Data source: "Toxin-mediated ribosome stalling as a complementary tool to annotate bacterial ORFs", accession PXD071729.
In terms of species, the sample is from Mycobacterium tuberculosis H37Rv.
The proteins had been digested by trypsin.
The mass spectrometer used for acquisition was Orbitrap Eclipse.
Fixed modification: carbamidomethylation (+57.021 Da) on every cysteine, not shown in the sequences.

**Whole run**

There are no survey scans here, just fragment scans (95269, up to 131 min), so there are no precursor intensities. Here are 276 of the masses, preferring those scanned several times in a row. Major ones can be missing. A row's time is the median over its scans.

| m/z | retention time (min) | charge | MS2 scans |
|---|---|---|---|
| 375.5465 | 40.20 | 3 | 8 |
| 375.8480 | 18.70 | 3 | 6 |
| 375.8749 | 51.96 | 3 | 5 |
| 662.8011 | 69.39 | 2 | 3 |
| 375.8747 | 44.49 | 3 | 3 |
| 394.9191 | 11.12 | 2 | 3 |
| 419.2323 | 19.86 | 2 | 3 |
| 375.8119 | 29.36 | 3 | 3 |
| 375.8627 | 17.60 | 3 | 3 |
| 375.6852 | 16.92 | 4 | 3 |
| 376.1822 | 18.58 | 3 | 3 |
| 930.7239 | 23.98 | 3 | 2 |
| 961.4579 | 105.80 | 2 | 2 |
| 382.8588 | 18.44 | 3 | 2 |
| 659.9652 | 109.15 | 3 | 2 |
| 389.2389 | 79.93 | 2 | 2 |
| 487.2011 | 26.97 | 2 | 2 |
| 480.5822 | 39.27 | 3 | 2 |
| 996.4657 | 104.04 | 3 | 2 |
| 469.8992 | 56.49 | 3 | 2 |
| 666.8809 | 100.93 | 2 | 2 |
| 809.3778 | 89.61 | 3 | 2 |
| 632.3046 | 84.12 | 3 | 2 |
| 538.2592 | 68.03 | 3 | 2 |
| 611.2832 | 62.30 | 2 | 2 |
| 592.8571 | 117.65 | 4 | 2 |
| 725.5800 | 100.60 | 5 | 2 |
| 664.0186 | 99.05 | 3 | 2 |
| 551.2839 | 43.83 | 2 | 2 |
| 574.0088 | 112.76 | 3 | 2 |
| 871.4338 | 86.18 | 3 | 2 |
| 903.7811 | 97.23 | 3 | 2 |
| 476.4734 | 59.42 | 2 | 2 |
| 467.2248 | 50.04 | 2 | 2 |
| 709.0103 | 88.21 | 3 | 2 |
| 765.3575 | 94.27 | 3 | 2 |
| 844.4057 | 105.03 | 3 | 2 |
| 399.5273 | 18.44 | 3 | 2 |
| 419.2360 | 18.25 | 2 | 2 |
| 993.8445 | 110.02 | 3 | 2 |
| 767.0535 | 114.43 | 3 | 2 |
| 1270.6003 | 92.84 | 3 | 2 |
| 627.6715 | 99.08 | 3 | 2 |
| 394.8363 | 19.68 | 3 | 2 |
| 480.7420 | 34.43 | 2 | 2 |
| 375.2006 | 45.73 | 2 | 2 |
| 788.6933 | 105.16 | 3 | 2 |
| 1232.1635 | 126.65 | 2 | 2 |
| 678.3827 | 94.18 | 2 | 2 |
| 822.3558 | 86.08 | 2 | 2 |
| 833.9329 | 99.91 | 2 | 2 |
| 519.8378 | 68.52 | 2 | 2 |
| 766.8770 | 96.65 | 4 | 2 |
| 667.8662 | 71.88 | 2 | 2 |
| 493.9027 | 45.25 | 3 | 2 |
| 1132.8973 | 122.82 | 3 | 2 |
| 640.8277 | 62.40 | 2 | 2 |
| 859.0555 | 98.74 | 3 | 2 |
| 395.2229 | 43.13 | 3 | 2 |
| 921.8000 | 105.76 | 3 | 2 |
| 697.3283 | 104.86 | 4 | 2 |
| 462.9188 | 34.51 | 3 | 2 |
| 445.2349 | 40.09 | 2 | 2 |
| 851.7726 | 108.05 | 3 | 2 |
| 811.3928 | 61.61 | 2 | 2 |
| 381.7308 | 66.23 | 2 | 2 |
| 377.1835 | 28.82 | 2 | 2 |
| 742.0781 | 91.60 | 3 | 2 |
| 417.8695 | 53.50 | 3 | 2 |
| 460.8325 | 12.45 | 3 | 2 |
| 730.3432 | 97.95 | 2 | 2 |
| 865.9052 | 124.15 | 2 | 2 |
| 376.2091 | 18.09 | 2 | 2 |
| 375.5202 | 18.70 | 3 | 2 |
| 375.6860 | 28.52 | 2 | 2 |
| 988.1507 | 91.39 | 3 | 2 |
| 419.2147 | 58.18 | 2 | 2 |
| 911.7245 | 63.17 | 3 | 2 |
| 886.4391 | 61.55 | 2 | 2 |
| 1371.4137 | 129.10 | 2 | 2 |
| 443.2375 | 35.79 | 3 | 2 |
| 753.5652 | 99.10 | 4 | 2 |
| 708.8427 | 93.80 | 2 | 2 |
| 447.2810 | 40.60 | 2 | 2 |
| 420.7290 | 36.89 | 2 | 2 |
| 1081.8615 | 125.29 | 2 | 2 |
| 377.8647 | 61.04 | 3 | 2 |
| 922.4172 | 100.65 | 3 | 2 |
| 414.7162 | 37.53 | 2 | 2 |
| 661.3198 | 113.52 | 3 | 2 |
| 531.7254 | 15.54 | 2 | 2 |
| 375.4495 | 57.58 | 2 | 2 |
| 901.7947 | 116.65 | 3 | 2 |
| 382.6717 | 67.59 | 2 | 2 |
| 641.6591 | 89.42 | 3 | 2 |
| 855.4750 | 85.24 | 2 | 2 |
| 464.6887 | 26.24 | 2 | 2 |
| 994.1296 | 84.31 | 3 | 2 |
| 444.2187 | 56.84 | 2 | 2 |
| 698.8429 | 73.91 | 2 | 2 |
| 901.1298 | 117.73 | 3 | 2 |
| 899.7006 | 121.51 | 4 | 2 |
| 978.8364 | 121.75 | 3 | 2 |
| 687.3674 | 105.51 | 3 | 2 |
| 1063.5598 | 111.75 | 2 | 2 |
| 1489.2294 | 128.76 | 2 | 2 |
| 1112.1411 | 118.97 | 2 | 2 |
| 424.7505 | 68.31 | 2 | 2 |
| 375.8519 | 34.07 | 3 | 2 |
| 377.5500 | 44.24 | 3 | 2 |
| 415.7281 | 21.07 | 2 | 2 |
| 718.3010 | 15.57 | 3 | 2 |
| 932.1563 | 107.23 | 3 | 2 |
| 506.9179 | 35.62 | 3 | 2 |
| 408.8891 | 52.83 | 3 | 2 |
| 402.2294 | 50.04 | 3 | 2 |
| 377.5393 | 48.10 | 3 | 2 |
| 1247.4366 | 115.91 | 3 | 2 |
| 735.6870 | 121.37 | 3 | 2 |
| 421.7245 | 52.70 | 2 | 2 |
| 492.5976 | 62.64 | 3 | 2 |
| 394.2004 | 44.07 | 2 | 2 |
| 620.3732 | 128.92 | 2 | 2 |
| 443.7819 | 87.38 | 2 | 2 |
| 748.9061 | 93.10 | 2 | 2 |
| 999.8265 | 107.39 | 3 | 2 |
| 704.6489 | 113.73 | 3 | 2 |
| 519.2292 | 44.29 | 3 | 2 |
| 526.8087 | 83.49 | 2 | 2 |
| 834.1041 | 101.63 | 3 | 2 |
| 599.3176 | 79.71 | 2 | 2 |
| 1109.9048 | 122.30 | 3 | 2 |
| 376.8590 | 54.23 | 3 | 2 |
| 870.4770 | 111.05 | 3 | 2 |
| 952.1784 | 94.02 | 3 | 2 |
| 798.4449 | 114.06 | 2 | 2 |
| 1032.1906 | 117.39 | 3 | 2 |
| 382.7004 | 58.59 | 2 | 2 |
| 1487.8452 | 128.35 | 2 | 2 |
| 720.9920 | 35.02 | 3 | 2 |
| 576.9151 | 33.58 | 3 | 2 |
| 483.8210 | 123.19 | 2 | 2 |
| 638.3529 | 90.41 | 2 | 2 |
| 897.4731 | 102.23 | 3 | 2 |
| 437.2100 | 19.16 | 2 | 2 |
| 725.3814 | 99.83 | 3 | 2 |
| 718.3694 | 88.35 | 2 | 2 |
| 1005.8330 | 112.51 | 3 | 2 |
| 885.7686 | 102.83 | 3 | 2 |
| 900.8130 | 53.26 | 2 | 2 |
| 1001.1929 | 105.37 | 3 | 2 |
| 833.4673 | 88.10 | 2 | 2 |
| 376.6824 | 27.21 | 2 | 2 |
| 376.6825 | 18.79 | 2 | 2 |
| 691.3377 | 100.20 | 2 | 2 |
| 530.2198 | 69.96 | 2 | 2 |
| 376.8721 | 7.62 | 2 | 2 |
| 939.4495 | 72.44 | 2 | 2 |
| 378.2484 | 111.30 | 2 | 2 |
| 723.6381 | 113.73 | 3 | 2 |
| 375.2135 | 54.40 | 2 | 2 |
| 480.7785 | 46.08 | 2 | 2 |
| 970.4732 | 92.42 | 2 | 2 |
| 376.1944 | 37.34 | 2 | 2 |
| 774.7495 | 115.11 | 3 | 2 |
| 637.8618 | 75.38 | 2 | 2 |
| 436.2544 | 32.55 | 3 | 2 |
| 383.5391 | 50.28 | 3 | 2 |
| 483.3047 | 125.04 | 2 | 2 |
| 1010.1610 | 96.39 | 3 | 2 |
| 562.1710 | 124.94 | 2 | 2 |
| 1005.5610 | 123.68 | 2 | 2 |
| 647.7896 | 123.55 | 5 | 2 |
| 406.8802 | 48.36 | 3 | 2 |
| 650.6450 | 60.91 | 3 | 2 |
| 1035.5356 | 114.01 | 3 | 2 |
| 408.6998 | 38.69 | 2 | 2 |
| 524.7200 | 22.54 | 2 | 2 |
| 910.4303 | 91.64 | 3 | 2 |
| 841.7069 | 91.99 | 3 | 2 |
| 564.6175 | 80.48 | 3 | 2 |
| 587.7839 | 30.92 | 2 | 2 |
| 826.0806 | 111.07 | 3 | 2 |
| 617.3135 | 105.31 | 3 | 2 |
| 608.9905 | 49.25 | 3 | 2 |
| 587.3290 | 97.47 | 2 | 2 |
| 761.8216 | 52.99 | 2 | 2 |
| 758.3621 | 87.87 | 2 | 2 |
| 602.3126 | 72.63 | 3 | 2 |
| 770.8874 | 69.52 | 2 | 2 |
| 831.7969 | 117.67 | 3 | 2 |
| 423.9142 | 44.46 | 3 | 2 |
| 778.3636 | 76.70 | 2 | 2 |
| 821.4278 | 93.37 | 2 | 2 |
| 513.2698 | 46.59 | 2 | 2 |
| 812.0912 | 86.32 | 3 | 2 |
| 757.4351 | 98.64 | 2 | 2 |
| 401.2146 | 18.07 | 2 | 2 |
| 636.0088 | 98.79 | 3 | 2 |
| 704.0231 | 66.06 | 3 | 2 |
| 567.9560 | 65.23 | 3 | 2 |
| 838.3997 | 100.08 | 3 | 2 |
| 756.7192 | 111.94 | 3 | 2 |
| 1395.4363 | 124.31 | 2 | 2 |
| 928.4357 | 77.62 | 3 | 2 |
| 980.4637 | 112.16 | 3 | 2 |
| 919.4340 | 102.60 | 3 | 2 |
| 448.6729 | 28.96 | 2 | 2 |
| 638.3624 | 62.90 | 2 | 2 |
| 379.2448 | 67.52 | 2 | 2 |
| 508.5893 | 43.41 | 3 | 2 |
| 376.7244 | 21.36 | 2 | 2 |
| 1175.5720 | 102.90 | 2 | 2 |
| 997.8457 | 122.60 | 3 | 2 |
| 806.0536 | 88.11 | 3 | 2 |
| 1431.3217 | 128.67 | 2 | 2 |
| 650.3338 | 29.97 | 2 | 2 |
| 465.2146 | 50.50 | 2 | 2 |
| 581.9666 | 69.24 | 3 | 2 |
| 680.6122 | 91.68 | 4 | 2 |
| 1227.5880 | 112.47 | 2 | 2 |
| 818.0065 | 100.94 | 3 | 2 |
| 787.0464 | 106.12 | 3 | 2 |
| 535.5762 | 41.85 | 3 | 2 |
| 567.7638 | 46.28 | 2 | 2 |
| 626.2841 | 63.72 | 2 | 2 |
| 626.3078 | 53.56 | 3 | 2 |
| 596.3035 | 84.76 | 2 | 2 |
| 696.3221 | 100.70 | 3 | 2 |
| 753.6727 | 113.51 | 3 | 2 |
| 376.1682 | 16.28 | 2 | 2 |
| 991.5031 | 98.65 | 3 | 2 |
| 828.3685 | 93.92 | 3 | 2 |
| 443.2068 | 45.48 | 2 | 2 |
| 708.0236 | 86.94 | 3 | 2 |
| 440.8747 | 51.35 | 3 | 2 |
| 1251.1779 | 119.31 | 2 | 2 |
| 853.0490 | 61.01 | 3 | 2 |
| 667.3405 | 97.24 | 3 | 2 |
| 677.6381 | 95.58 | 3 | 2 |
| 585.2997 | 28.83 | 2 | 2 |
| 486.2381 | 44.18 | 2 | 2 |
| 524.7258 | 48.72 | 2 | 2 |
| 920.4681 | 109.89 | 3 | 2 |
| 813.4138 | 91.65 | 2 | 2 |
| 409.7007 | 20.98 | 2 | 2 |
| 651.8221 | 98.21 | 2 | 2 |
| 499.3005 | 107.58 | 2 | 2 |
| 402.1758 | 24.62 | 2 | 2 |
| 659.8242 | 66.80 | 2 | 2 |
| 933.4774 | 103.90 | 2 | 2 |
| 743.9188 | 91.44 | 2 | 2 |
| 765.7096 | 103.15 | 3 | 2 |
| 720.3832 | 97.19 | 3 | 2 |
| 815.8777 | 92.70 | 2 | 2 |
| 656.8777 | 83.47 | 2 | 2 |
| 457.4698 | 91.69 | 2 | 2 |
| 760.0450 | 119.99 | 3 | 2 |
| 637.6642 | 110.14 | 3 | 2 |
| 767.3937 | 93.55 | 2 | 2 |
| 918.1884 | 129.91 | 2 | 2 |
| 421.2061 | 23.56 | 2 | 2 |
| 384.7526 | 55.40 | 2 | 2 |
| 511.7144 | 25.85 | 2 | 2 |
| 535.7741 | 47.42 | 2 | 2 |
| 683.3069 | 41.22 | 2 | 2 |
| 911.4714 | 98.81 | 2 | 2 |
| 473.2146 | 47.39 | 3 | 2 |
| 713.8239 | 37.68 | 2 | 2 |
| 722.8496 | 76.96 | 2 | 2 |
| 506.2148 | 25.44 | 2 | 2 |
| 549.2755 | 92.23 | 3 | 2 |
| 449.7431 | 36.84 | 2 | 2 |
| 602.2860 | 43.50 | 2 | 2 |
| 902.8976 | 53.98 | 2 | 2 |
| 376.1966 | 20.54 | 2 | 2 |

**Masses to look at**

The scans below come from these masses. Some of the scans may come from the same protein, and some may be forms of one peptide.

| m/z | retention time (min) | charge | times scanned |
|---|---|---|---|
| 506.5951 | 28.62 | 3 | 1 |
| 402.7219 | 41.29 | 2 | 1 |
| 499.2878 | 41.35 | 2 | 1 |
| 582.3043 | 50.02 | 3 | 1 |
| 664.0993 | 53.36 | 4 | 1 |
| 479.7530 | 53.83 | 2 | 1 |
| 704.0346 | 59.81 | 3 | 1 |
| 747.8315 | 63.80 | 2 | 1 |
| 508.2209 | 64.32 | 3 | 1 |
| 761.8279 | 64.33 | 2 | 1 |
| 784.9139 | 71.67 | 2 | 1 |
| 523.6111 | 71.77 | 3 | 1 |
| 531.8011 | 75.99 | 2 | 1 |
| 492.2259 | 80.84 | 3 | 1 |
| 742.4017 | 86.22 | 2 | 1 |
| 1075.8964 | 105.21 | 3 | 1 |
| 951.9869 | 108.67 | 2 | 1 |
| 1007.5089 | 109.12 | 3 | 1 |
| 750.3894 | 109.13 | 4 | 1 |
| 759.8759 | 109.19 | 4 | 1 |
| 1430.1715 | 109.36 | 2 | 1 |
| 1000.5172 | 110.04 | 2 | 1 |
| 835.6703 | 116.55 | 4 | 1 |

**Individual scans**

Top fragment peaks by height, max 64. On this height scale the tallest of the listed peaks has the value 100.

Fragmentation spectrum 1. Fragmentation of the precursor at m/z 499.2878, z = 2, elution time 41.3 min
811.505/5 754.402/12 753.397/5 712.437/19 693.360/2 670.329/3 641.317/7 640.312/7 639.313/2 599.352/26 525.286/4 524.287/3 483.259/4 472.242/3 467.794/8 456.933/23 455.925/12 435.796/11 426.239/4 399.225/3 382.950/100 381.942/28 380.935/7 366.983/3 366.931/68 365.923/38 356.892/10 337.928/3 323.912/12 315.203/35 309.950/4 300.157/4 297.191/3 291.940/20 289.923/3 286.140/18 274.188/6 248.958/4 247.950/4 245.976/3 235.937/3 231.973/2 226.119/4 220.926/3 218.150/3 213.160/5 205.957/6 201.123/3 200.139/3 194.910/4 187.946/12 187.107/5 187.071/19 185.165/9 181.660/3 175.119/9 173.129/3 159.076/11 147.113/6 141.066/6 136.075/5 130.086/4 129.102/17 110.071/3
What it could be:
1. GEVLVGQPAK	99%
What each peak is: 315.203 = y3, 599.352 = y6, 187.071 = b2, 712.437 = y7, 286.140 = b3, 129.102 = y1-H2O, 159.076 = a2, 147.113 = y1, 811.505 = y8, 130.086 = y1-NH3, 483.259 = y5-NH3, 426.239 = y4-NH3, 399.225 = b4, 200.139 = y2-H2O, 218.150 = y2, 201.123 = y2-NH3, 297.191 = y3-H2O

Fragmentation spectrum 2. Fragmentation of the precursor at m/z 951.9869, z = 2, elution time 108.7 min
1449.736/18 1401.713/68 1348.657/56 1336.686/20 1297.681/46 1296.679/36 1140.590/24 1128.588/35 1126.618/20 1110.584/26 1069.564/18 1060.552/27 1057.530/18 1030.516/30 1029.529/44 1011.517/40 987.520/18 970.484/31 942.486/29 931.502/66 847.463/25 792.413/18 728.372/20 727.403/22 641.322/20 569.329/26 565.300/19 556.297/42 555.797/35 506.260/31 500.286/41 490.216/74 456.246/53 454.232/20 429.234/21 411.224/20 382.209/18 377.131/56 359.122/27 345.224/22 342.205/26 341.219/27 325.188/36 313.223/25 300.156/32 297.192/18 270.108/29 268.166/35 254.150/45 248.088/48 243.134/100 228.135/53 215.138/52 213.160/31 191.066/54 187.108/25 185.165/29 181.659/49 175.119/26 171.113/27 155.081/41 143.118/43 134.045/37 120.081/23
What it could be:
1. AVGIDLGTTNSVVSVLEGGD	99%
What each peak is: 490.216 = y5, 377.131 = y4, 191.066 = y2, 456.246 = b5, 228.135 = b3, 248.088 = y3, 1297.681 = b14-H2O isotope, 1029.529 = b11, 143.118 = a2, 1011.517 = b11-H2O, 134.045 = y1, 1296.679 = b14-H2O, 1128.588 = b12, 300.156 = int LEG, 942.486 = b10, 171.113 = b2, 341.219 = b4, 359.122 = y4-H2O, 569.329 = b6, 1110.584 = b12-H2O, 342.205 = int IDL, 313.223 = a4, 727.403 = b8, 429.234 = int SVLE

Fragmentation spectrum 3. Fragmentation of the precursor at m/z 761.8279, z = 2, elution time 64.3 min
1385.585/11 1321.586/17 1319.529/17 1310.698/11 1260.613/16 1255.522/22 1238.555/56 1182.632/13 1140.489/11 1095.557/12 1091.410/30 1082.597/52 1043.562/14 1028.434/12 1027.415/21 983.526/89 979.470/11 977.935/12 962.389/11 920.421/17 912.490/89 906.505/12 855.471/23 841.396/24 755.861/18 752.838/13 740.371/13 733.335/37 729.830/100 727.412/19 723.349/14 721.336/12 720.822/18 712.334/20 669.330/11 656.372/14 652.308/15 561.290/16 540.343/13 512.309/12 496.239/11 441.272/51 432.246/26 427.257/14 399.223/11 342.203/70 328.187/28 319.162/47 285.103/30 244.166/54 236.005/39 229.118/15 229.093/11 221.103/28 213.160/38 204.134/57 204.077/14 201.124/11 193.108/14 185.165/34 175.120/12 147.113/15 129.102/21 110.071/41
What it could be:
1. HM(ox)GSDW(diox)SIEIDGK	85%
2. something else	15%
What each peak is: 729.830 = precursor-CH4SO++, 204.134 = y2, 1238.555 = y11, 319.162 = y3, 110.071 = immonium H, 1091.410 = b9, 285.103 = b2, 221.103 = b2-CH4SO, 432.246 = y4, 1255.522 = b11-CH4SO, 1027.415 = b9-CH4SO, 129.102 = y1-H2O, 1321.586 = y12-CH4SO, 1319.529 = b11, 561.290 = y5, 147.113 = y1, 656.372 = y6-H2O, 1140.489 = b10-CH4SO, 979.470 = y8, 1385.585 = y12

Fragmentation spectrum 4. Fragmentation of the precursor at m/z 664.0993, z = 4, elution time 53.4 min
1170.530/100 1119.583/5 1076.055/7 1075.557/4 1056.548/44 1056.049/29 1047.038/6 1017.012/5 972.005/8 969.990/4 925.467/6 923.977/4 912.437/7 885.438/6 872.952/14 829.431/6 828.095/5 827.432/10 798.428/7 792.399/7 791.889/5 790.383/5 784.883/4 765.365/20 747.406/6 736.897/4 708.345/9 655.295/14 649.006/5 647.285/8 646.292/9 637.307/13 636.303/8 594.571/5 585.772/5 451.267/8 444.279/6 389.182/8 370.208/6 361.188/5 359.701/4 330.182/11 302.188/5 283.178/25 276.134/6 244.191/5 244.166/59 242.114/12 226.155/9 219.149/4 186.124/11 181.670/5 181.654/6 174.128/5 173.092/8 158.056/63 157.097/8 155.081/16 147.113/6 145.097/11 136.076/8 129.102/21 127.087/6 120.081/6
What it could be:
1. ATSPGKPAPTSGQYRPVGGGNEVTVPK at M+1	90%
What each peak is: 244.166 = y2, 1056.548 = y21++ isotope, 1056.049 = y21++, 283.178 = int PGK, 129.102 = y1-H2O, 155.081 = b2-H2O, 872.952 = y17++, 242.114 = b3-H2O, 145.097 = a2, 827.432 = y25+++, 226.155 = y2-H2O, 136.076 = immonium Y, 972.005 = y19++, 451.267 = int PGKPA, 173.092 = b2, 798.428 = y24+++, 829.431 = y16++, 925.467 = b20-NH3++, 147.113 = y1, 444.279 = y4, 370.208 = int SPGK, 1047.038 = y21-H2O++, 736.897 = y14++

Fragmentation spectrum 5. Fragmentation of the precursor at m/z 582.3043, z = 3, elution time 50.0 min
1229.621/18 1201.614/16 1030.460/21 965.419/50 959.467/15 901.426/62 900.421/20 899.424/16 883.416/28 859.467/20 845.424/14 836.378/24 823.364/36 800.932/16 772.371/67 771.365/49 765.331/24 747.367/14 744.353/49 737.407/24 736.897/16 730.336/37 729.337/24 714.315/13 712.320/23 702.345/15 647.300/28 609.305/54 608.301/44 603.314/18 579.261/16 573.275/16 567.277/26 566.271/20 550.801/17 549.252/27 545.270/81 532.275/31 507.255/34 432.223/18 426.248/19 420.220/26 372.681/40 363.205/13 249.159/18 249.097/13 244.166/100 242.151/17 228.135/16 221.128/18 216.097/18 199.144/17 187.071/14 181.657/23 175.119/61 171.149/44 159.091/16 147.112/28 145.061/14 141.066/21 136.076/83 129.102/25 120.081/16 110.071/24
What it could be:
1. SGQYRPVGGGNEVTVPK	80%
2. something else	20%
What each peak is: 244.166 = y2, 136.076 = immonium Y, 147.112 = y1, 129.102 = y1-H2O, 800.932 = y15++, 736.897 = y14++, 959.467 = b10, 845.424 = b8, 145.061 = b2

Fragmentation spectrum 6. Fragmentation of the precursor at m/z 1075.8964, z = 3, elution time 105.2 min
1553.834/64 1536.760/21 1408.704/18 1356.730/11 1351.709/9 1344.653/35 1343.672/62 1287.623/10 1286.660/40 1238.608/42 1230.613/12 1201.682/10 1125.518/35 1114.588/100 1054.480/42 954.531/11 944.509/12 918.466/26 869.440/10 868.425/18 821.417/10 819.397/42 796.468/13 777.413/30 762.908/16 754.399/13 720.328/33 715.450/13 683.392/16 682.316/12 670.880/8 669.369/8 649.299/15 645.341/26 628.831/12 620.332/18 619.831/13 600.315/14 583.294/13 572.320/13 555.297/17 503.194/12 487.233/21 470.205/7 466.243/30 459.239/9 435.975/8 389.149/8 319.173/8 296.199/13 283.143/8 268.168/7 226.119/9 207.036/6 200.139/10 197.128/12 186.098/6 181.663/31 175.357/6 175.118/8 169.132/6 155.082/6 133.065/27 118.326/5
What it could be:
1. ARAVGIDLGTTNSVVSVLEGGDPVVVANSEGSR	90%
What each peak is: 1114.588 = y11, 1343.672 = y14, 819.397 = y8, 720.328 = y7, 918.466 = y9, 620.332 = b13-NH3++, 683.392 = b7, 762.908 = b16-NH3++, 649.299 = y6, 619.831 = b13-H2O++, 296.199 = int PVV, 796.468 = b8, 628.831 = b13++, 954.531 = b10, 319.173 = y3, 669.369 = b14-H2O++, 175.118 = y1
Probably mixed in: NLCDLGAGLLAGESVTDGSFR (2+, m/z 1076.52): 466.243 = y4, 503.194 = b4, 682.316 = y6, 1054.480 = y10, 1125.518 = y11, 1238.608 = y12, 1408.704 = y14, 1536.760 = y16

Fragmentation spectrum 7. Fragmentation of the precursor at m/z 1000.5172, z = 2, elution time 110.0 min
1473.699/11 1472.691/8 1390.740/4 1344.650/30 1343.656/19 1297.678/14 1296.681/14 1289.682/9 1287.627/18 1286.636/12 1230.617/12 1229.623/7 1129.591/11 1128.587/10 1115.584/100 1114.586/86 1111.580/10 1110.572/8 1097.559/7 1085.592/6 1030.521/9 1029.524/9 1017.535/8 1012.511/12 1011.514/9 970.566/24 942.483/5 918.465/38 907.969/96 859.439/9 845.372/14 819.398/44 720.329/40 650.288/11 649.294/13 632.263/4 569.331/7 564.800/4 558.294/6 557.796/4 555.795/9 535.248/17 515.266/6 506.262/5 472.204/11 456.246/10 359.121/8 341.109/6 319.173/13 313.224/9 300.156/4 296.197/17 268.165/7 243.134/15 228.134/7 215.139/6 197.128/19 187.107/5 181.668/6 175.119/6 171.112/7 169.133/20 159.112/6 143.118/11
Against scan 2, the neutral mass is about 97.06 Da heavier. Recurring here: that scan's b2, b3, b5, b6, b10, b11 and b12.
What it could be:
1. AVGIDLGTTNSVVSVLEGGDP	85%
2. something else	15%
What each peak is: 1297.678 = b14-NH3, 1296.681 = b14-H2O, 143.118 = a2, 1129.591 = b12 isotope, 1111.580 = b12-NH3, 1128.587 = b12, 456.246 = b5, 1030.521 = b11 isotope, 1011.514 = b11-H2O, 1029.524 = b11, 1110.572 = b12-H2O, 228.134 = b3, 171.112 = b2, 569.331 = b6, 942.483 = b10

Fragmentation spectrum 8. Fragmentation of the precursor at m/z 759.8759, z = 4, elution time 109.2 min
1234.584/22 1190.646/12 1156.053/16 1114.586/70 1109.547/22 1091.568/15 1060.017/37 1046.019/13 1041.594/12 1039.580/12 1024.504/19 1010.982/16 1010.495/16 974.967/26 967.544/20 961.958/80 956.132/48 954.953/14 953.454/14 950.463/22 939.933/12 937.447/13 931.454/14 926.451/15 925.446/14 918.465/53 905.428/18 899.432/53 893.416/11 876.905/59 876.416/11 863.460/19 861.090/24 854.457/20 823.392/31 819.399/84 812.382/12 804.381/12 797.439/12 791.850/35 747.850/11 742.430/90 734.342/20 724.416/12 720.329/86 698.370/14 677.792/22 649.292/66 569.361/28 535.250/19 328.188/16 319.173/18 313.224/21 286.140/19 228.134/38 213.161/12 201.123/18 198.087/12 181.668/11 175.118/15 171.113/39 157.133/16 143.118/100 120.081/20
What it could be:
1. AVGIDLGTTNSVVSVLEGGDPVVVANSEGSR plus a calcium ion in place of two protons (+37.947 Da), site not determined	40%
2. something else	60%
What each peak is: 143.118 = a2, 720.329 = y7, 819.399 = y8, 1114.586 = y11, 649.292 = y6, 918.465 = y9, 171.113 = b2, 228.134 = b3, 1234.584 = y25++, 535.250 = y5, 286.140 = int GID, 905.428 = y18++, 319.173 = y3, 175.118 = y1, 954.953 = y19++

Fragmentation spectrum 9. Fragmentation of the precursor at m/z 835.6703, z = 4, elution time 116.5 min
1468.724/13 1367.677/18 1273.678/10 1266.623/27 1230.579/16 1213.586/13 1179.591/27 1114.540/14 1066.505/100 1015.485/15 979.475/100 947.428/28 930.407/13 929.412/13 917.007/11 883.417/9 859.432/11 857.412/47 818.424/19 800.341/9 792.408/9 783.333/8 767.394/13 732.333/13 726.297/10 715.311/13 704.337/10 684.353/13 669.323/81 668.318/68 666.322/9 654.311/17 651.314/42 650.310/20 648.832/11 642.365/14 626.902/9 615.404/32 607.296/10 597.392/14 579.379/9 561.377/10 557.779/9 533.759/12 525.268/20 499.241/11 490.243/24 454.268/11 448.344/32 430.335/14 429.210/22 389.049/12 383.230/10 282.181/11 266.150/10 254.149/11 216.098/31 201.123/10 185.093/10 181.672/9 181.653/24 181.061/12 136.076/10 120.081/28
What it could be: unknown

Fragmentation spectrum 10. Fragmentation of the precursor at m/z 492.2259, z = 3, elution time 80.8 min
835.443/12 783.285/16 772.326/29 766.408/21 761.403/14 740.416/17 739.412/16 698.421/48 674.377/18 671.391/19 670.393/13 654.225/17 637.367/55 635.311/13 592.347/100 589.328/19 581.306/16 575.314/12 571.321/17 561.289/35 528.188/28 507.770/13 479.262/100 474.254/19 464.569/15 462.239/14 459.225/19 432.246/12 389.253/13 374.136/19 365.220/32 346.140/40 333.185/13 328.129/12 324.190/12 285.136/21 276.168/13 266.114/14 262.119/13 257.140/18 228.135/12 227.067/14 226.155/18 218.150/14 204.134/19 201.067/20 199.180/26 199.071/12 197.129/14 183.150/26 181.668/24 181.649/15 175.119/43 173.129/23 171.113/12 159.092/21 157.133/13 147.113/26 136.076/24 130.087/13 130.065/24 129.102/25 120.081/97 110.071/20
Relative to scan 3, the neutral mass is about 47.99 Da lighter. Shared peaks include that scan's y1, y2, y4 and y5.
What it could be:
1. HMGSDWSIEIDGK	99%
What each peak is: 561.289 = y5, 528.188 = b5, 147.113 = y1, 129.102 = y1-H2O, 159.092 = immonium W, 110.071 = immonium H, 204.134 = y2, 674.377 = y6, 783.285 = b7-H2O, 761.403 = y7, 130.087 = y1-NH3, 432.246 = y4

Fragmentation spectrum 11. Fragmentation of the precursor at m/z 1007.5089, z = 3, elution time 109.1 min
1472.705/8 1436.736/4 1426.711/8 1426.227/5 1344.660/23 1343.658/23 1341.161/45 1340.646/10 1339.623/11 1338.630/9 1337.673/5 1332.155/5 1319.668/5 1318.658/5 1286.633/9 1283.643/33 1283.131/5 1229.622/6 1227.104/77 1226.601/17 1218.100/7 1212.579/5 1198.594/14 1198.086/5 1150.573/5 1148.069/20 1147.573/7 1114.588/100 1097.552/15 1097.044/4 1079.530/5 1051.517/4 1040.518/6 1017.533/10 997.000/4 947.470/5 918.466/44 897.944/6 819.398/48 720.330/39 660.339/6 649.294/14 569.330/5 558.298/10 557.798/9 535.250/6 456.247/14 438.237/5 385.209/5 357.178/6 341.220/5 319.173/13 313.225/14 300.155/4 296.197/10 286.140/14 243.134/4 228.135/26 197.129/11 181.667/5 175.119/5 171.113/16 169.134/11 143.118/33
What it could be: no reliable match

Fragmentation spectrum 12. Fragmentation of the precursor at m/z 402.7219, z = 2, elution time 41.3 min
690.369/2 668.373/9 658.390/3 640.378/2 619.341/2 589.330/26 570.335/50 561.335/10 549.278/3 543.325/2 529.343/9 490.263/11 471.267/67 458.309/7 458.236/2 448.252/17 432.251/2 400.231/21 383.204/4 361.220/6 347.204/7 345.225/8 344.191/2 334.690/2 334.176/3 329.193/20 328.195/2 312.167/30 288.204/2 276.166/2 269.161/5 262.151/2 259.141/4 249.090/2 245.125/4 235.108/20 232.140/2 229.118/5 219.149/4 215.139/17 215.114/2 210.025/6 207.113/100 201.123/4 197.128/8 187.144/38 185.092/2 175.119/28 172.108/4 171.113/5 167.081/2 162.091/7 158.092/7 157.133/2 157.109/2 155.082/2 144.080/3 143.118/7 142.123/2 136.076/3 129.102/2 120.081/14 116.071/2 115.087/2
What it could be:
1. SFVAAPGR	99%
What each peak is: 207.113 = a2, 471.267 = y5, 570.335 = y6, 312.167 = y3-NH3, 175.119 = y1, 400.231 = y4, 329.193 = y3, 235.108 = b2, 120.081 = immonium F, 143.118 = int VA-CO, 158.092 = y1-NH3, 171.113 = int VA, 383.204 = y4-NH3, 334.176 = b3, 155.082 = int PG, 215.114 = y2-NH3, 232.140 = y2, 157.109 = y1-H2O, 458.236 = b5-H2O
Probably mixed in: M(ox)EAIGIR (2+, m/z 403.22): 288.204 = y2, 345.225 = y3, 458.309 = y4, 529.343 = y5, 658.390 = y6

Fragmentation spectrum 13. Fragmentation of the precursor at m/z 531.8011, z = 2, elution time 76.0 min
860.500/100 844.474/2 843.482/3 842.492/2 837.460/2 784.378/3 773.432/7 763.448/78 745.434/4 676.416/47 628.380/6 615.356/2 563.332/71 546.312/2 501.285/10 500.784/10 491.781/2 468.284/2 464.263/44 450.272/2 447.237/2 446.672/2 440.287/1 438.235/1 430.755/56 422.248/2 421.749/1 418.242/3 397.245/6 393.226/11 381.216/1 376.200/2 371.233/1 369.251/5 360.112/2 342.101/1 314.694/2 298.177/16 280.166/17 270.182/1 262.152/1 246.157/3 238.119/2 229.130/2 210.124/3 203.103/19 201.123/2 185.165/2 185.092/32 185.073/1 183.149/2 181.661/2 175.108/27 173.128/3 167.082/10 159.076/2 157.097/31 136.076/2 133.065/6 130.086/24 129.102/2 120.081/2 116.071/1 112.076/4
What it could be:
1. TTPSIVAFAR	99%
What each peak is: 860.500 = y8, 763.448 = y7, 563.332 = y5, 430.755 = y8++, 676.416 = y6, 464.263 = y4, 185.092 = b2-H2O, 175.108 = a2, 203.103 = b2, 280.166 = int PSI-H2O, 298.177 = int PSI, 393.226 = y3, 397.245 = int PSIV, 745.434 = y7-H2O, 246.157 = y2, 843.482 = y8-NH3, 173.128 = int SI-CO, 468.284 = int PSIVA, 376.200 = y3-NH3, 842.492 = y8-H2O, 615.356 = int PSIVAF, 229.130 = y2-NH3, 447.237 = y4-NH3, 201.123 = int SI, 120.081 = immonium F, 421.749 = y8-H2O++

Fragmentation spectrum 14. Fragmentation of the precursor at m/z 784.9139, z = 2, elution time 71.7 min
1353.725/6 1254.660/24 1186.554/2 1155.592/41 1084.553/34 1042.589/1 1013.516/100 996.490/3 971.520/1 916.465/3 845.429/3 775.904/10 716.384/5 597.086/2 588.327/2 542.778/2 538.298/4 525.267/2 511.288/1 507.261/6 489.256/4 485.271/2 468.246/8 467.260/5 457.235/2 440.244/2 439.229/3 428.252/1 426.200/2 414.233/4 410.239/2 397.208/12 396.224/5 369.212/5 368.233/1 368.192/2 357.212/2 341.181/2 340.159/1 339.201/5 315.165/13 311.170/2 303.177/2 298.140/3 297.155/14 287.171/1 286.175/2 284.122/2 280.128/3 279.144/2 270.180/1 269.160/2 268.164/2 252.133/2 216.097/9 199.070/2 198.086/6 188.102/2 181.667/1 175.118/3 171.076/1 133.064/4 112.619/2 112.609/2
What it could be:
1. QSVVAAPAEQVWQR	99%
What each peak is: 1013.516 = y8, 1155.592 = y10, 1084.553 = y9, 1254.660 = y11, 297.155 = b3-H2O, 315.165 = b3, 397.208 = b4-NH3, 775.904 = precursor-H2O++, 216.097 = b2, 468.246 = b5-NH3, 507.261 = y8++, 198.086 = b2-H2O, 1353.725 = y12, 396.224 = b4-H2O, 716.384 = y5, 339.201 = int VAAP, 467.260 = b5-H2O, 538.298 = b6-H2O, 414.233 = b4, 489.256 = y3, 916.465 = y7, 845.429 = y6, 298.140 = b3-NH3, 996.490 = y8-NH3, 175.118 = y1, 286.175 = int SVV, 542.778 = y9++, 357.212 = int SVVA, 268.164 = int SVV-H2O, 588.327 = y4, 525.267 = int PAEQV, 311.170 = int AAPA, 199.070 = b2-NH3, 426.200 = int PAEQ, 485.271 = b5, 188.102 = a2, 303.177 = y2, 270.180 = int VVA, 287.171 = a3

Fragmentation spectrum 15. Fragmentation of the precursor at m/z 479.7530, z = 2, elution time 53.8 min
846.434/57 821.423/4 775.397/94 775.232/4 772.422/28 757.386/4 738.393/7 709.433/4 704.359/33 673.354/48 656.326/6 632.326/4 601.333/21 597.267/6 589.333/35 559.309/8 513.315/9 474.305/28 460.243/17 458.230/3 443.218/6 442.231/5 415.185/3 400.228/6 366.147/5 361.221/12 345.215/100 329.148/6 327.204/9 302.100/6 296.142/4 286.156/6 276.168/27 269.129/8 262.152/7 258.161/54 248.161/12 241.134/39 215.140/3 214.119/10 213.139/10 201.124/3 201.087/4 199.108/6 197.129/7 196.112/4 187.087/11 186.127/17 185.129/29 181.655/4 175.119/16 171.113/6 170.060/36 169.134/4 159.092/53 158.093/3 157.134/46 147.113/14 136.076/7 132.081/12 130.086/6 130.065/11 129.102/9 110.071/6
What it could be:
1. WVNVDPTK	99%
What each peak is: 345.215 = y3, 258.161 = a2, 159.092 = immonium W, 673.354 = y6, 772.422 = y7, 460.243 = y4, 147.113 = y1, 248.161 = y2, 129.102 = y1-H2O, 327.204 = y3-H2O, 559.309 = y5, 656.326 = y6-NH3, 286.156 = b2, 329.148 = int NVD, 130.086 = y1-NH3, 597.267 = b5-NH3, 443.218 = y4-NH3, 442.231 = y4-H2O
Probably mixed in: LAADDLVSR (2+, m/z 480.26): 175.119 = y1, 185.129 = b2, 262.152 = y2, 361.221 = y3, 474.305 = y4, 589.333 = y5, 704.359 = y6, 775.397 = y7, 846.434 = y8

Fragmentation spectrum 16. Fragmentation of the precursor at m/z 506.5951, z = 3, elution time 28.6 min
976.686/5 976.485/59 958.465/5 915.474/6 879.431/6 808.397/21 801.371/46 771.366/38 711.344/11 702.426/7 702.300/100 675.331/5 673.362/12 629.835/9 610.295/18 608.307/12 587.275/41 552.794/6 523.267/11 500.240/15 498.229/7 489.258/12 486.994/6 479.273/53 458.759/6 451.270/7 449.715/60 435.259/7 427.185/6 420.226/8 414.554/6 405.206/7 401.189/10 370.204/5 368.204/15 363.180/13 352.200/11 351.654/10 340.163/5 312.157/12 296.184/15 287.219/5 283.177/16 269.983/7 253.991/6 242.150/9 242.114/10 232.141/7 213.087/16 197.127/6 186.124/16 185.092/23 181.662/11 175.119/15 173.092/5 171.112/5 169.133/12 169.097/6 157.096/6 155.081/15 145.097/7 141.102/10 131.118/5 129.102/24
What it could be:
1. ATSPGKPAPTSGQYR	99%
What each peak is: 976.485 = y9, 808.397 = y7, 610.295 = y5, 283.177 = int PGK, 155.081 = b2-H2O, 175.119 = y1, 489.258 = b11-H2O++, 711.344 = y6, 523.267 = y4, 242.114 = b3-H2O, 629.835 = y12++, 420.226 = y12+++, 145.097 = a2, 451.270 = int PGKPA, 552.794 = y10++, 879.431 = y8, 173.092 = b2

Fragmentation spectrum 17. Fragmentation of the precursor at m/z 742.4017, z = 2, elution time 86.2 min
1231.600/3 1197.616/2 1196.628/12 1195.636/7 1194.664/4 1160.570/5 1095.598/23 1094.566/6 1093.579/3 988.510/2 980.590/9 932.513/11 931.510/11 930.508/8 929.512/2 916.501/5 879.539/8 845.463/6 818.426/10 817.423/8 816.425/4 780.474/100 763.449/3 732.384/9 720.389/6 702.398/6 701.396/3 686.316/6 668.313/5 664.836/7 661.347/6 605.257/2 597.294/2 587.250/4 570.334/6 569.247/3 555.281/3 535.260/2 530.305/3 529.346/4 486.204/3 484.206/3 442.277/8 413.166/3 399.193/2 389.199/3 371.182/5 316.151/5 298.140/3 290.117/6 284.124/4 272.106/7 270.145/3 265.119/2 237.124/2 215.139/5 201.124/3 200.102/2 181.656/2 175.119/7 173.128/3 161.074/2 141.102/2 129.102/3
What it could be:
1. GMTVDTVPIGAPIGR	99%
What each peak is: 780.474 = y8, 1095.598 = y11, 980.590 = y10, 442.277 = y4, 879.539 = y9, 175.119 = y1, 272.106 = b3-H2O, 290.117 = b3, 570.334 = y6, 686.316 = b7-H2O, 316.151 = int TVD, 587.250 = b6-H2O, 1194.664 = y12, 486.204 = b5-H2O, 763.449 = y8-NH3, 298.140 = int TVD-H2O, 173.128 = int TV-CO, 201.124 = int TV, 161.074 = a2, 605.257 = b6
Probably mixed in: SSITYIDGDAGILR (2+, m/z 740.89): 389.199 = b4, 529.346 = y5, 701.396 = y7, 816.425 = y8

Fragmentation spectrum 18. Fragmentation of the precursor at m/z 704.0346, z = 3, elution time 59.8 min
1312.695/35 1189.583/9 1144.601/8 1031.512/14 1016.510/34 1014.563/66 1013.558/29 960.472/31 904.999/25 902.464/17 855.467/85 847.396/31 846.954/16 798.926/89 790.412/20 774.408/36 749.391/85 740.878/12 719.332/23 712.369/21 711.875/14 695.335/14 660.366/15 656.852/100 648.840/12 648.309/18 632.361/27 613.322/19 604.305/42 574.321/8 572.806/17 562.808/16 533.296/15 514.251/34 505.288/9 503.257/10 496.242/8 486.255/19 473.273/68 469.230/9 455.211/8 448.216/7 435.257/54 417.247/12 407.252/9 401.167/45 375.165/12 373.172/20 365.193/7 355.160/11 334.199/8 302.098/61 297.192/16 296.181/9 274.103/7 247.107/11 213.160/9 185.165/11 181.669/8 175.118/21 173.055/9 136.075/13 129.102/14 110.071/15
What it could be:
1. N(deam)GEVLVGQPAKNQAVTNVDR	98%
What each peak is: 656.852 = y12++, 798.926 = y15++, 855.467 = y16++, 749.391 = y14++, 302.098 = b3, 401.167 = b4, 604.305 = y5, 774.408 = y7, 1312.695 = y12, 514.251 = b5, 1016.510 = y9, 904.999 = y17++, 712.369 = y13-NH3++, 175.118 = y1, 373.172 = a4, 790.412 = y15-NH3++, 486.255 = a5, 613.322 = b6, 902.464 = y8, 572.806 = y10++, 297.192 = int PAK, 846.954 = y16-NH3++, 711.875 = y13-H2O++, 740.878 = y14-NH3++, 185.165 = int VL-CO, 503.257 = y4, 213.160 = int VL, 173.055 = b2, 496.242 = b5-H2O, 1144.601 = y10, 274.103 = a3

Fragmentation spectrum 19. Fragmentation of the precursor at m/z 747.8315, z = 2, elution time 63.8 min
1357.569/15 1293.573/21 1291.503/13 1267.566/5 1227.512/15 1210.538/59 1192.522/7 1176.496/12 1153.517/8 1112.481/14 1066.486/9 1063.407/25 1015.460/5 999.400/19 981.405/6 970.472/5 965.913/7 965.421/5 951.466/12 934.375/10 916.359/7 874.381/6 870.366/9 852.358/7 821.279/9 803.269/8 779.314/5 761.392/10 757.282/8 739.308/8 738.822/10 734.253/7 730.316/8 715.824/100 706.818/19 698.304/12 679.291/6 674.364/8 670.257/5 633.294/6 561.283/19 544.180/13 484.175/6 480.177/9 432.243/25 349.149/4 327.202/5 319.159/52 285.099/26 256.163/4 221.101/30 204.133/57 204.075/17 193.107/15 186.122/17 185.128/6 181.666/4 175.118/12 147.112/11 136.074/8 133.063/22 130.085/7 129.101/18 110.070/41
Against scan 10, the neutral mass is about 19.99 Da heavier. The peaks in common include scan 10's y1, y2, y4, y5, y6 and y7.
What it could be:
1. HM(ox)GSDW(kyn)SIEIDGK	90%
What each peak is: 715.824 = precursor-CH4SO++, 1210.538 = y11, 204.133 = y2, 319.159 = y3, 110.070 = immonium H, 221.101 = b2-CH4SO, 285.099 = b2, 1063.407 = b9, 432.243 = y4, 561.283 = y5, 129.101 = y1-H2O, 186.122 = y2-H2O, 1227.512 = b11-CH4SO, 1357.569 = y12, 544.180 = b5, 1291.503 = b11, 951.466 = y8, 1176.496 = b10, 147.112 = y1, 761.392 = y7, 738.822 = precursor-H2O++, 934.375 = b8, 821.279 = b7, 870.366 = b8-CH4SO, 1066.486 = y9, 480.177 = b5-CH4SO, 739.308 = precursor-NH3++, 757.282 = b7-CH4SO, 674.364 = y6, 1153.517 = y10, 803.269 = b7-H2O, 1192.522 = y11-H2O, 916.359 = b8-H2O, 734.253 = b6, 130.085 = y1-NH3, 679.291 = y12++, 670.257 = b6-CH4SO

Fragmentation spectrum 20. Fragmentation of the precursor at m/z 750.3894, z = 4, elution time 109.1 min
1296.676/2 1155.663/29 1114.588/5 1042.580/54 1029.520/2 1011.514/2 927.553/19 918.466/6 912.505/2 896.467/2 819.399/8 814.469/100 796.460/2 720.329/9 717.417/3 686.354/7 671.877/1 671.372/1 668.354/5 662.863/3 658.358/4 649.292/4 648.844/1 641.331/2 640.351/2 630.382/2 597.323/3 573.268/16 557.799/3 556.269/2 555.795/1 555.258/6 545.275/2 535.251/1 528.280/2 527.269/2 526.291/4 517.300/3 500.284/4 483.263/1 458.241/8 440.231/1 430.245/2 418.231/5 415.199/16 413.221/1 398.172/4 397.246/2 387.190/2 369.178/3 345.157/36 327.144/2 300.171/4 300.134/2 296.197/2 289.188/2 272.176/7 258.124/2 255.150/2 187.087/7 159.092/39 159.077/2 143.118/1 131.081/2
Against scan 6, this peptide measures about 227.14 Da lighter. Recurring here: that scan's y6, y7, y8, y9 and y11.
What it could be:
1. AVGIDLGTTNSVVSVLEGGDPVVVANSEGSR	60%
2. something else	40%
What each peak is: 720.329 = y7, 819.399 = y8, 918.466 = y9, 1114.588 = y11, 649.292 = y6, 557.799 = y11++, 1029.520 = b11, 1011.514 = b11-H2O, 1296.676 = b14-H2O, 535.251 = y5, 143.118 = a2
Probably mixed in: SAWLDIPSLVEAAK (2+, m/z 750.41): 159.077 = b2, 289.188 = y3, 345.157 = b3, 418.231 = y4, 458.241 = b4, 517.300 = y5, 573.268 = b5, 630.382 = y6, 686.354 = b6, 717.417 = y7, 814.469 = y8, 927.553 = y9, 1042.580 = y10, 1155.663 = y11

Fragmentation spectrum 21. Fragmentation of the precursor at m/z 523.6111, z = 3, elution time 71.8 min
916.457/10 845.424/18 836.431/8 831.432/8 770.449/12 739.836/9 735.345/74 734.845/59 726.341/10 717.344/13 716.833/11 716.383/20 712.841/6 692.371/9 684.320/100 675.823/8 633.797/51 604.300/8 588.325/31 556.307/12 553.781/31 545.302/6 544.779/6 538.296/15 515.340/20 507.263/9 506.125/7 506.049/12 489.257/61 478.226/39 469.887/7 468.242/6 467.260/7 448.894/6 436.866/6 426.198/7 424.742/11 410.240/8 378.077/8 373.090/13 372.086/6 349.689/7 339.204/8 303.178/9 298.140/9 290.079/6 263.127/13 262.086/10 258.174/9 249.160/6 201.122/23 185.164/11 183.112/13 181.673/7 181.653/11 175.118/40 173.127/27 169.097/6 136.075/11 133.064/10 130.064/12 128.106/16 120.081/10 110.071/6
Same neutral mass as scan 14, at another charge and at about the same time. Recurring here: scan 14's y1, y2, y3, y4, y5, y6, y7 and y8++.
What it could be:
1. QSVVAAPAEQVWQR	99%
What each peak is: 489.257 = y3, 175.118 = y1, 588.325 = y4, 716.383 = y5, 845.424 = y6, 538.296 = b6-H2O, 556.307 = b6, 916.457 = y7, 298.140 = b3-NH3, 507.263 = y8++, 303.178 = y2, 339.204 = int VAAP, 467.260 = b5-H2O, 426.198 = int PAEQ, 468.242 = b5-NH3

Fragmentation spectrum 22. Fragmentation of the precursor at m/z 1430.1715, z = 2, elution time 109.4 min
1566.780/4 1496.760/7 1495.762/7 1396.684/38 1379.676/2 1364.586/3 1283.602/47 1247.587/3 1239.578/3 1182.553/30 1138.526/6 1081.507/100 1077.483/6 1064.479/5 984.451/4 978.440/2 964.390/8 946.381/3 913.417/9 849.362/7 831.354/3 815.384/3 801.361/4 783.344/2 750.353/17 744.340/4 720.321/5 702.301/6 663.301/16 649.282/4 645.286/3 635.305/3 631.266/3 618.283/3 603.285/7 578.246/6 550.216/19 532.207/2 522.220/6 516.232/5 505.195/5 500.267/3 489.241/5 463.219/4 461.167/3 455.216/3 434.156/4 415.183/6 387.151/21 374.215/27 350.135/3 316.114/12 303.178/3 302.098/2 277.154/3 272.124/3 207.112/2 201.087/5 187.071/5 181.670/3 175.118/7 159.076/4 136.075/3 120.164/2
What it could be:
1. DAEAYLGEDITDAVITTPAYFNDAQR	99%
What each peak is: 1081.507 = y9, 1283.602 = y11, 1396.684 = y12, 1182.553 = y10, 374.215 = y3, 387.151 = b4, 550.216 = b5, 750.353 = y6, 663.301 = b6, 316.114 = b3, 913.417 = y7, 964.390 = b9, 175.118 = y1, 603.285 = y5, 849.362 = b8, 1496.760 = y13 isotope, 1495.762 = y13, 415.183 = int LGED, 522.220 = a5, 1077.483 = b10, 1064.479 = y9-NH3, 187.071 = b2, 720.321 = b7, 489.241 = y4, 201.087 = int AE, 1566.780 = y14, 159.076 = a2, 984.451 = y8, 463.219 = int YLGE, 272.124 = int AEA, 635.305 = a6, 1364.586 = b13, 303.178 = y2, 645.286 = b6-H2O, 946.381 = b9-H2O, 136.075 = immonium Y, 831.354 = b8-H2O, 277.154 = int YL, 302.098 = int GED, 532.207 = b5-H2O

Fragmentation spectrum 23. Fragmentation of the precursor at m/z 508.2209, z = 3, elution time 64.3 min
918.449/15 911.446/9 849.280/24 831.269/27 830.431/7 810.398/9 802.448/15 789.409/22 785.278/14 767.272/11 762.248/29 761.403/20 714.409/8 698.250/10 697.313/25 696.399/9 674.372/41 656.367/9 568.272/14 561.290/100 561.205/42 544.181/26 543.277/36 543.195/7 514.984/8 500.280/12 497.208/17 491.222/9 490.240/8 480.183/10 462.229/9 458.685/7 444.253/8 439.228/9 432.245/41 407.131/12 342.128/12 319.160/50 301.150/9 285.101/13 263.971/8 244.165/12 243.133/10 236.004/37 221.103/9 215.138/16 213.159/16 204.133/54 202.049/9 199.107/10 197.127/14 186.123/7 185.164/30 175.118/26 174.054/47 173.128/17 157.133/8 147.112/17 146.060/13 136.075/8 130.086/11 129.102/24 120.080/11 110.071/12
The same neutral mass as scan 3, in a different charge state and at about the same time. The peaks in common include that scan's b2, y1, y2, y3, y4 and y5.
What it could be:
1. HM(ox)GSDW(diox)SIEIDGK	90%
What each peak is: 561.290 = y5, 204.133 = y2, 319.160 = y3, 674.372 = y6, 432.245 = y4, 543.277 = y5-H2O, 762.248 = b6, 831.269 = b7-H2O, 544.181 = b5, 129.102 = y1-H2O, 849.280 = b7, 761.403 = y7, 147.112 = y1, 215.138 = int IE-CO, 285.101 = b2, 110.071 = immonium H, 130.086 = y1-NH3, 698.250 = b6-CH4SO, 480.183 = b5-CH4SO, 243.133 = int IE, 301.150 = y3-H2O, 656.367 = y6-H2O, 221.103 = b2-CH4SO, 490.240 = y8++, 186.123 = y2-H2O

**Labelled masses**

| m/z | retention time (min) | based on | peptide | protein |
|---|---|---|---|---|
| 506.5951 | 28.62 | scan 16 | ATSPGKPAPTSGQYR | Rv1954A |
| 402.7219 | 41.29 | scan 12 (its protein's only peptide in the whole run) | SFVAAPGR | iniB (rests on one peptide) |
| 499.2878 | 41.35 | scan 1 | GEVLVGQPAK | dnaK |
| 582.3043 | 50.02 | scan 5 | SGQYRPVGGGNEVTVPK (uncertain) | Rv1954A, if the peptide is right |
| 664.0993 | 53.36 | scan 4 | ATSPGKPAPTSGQYRPVGGGNEVTVPK at M+1 | Rv1954A |
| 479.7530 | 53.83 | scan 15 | WVNVDPTK | Rv1954A |
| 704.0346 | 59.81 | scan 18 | N(deam)GEVLVGQPAKNQAVTNVDR | dnaK |
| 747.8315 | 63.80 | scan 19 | HM(ox)GSDW(kyn)SIEIDGK | dnaK |
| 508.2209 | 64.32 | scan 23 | HM(ox)GSDW(diox)SIEIDGK | dnaK |
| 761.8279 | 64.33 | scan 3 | HM(ox)GSDW(diox)SIEIDGK | dnaK |
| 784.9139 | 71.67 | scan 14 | QSVVAAPAEQVWQR | Ligand-binding SRPBCC domain-containing protein (O06816) |
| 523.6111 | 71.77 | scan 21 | QSVVAAPAEQVWQR | Ligand-binding SRPBCC domain-containing protein (O06816) |
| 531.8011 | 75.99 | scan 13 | TTPSIVAFAR | dnaK |
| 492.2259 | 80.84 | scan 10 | HMGSDWSIEIDGK | dnaK |
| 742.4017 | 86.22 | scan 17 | GMTVDTVPIGAPIGR | Ligand-binding SRPBCC domain-containing protein (O06816) |
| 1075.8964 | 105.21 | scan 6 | ARAVGIDLGTTNSVVSVLEGGDPVVVANSEGSR | dnaK |
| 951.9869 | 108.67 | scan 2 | AVGIDLGTTNSVVSVLEGGD | dnaK |
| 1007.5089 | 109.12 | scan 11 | unassigned | - |
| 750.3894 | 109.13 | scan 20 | AVGIDLGTTNSVVSVLEGGDPVVVANSEGSR (uncertain) | dnaK, if the peptide is right |
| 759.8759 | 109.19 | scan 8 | AVGIDLGTTNSVVSVLEGGDPVVVANSEGSR and a calcium ion in place of two protons (+37.947 Da), position not fixed by the fragments (only a guess) | dnaK, if the peptide is right |
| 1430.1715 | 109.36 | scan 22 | DAEAYLGEDITDAVITTPAYFNDAQR | dnaK |
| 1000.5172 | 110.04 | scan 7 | AVGIDLGTTNSVVSVLEGGDP | dnaK |
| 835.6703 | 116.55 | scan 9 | unassigned | - |

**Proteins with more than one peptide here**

- Scans 1, 2, 3, 6, 7, 10, 13, 18, 19, 22 and 23: 8 peptides of Chaperone protein DnaK (dnaK, P9WMJ9). These scans cover residues 2-64, 72-84 and 102-127 of its 625 residues. Scans 8 and 20 may belong here too.
- Scans 4, 15 and 16: 3 peptides of Uncharacterized protein Rv1954A (Rv1954A, P0CV86). These scans cover residues 47-73 and 87-94 of its 100 residues. Scan 5 may belong here too.
- Scans 14, 17 and 21: 2 peptides of Ligand-binding SRPBCC domain-containing protein (Rv1443c, O06816). These scans cover residues 13-26 and 51-65 of its 161 residues.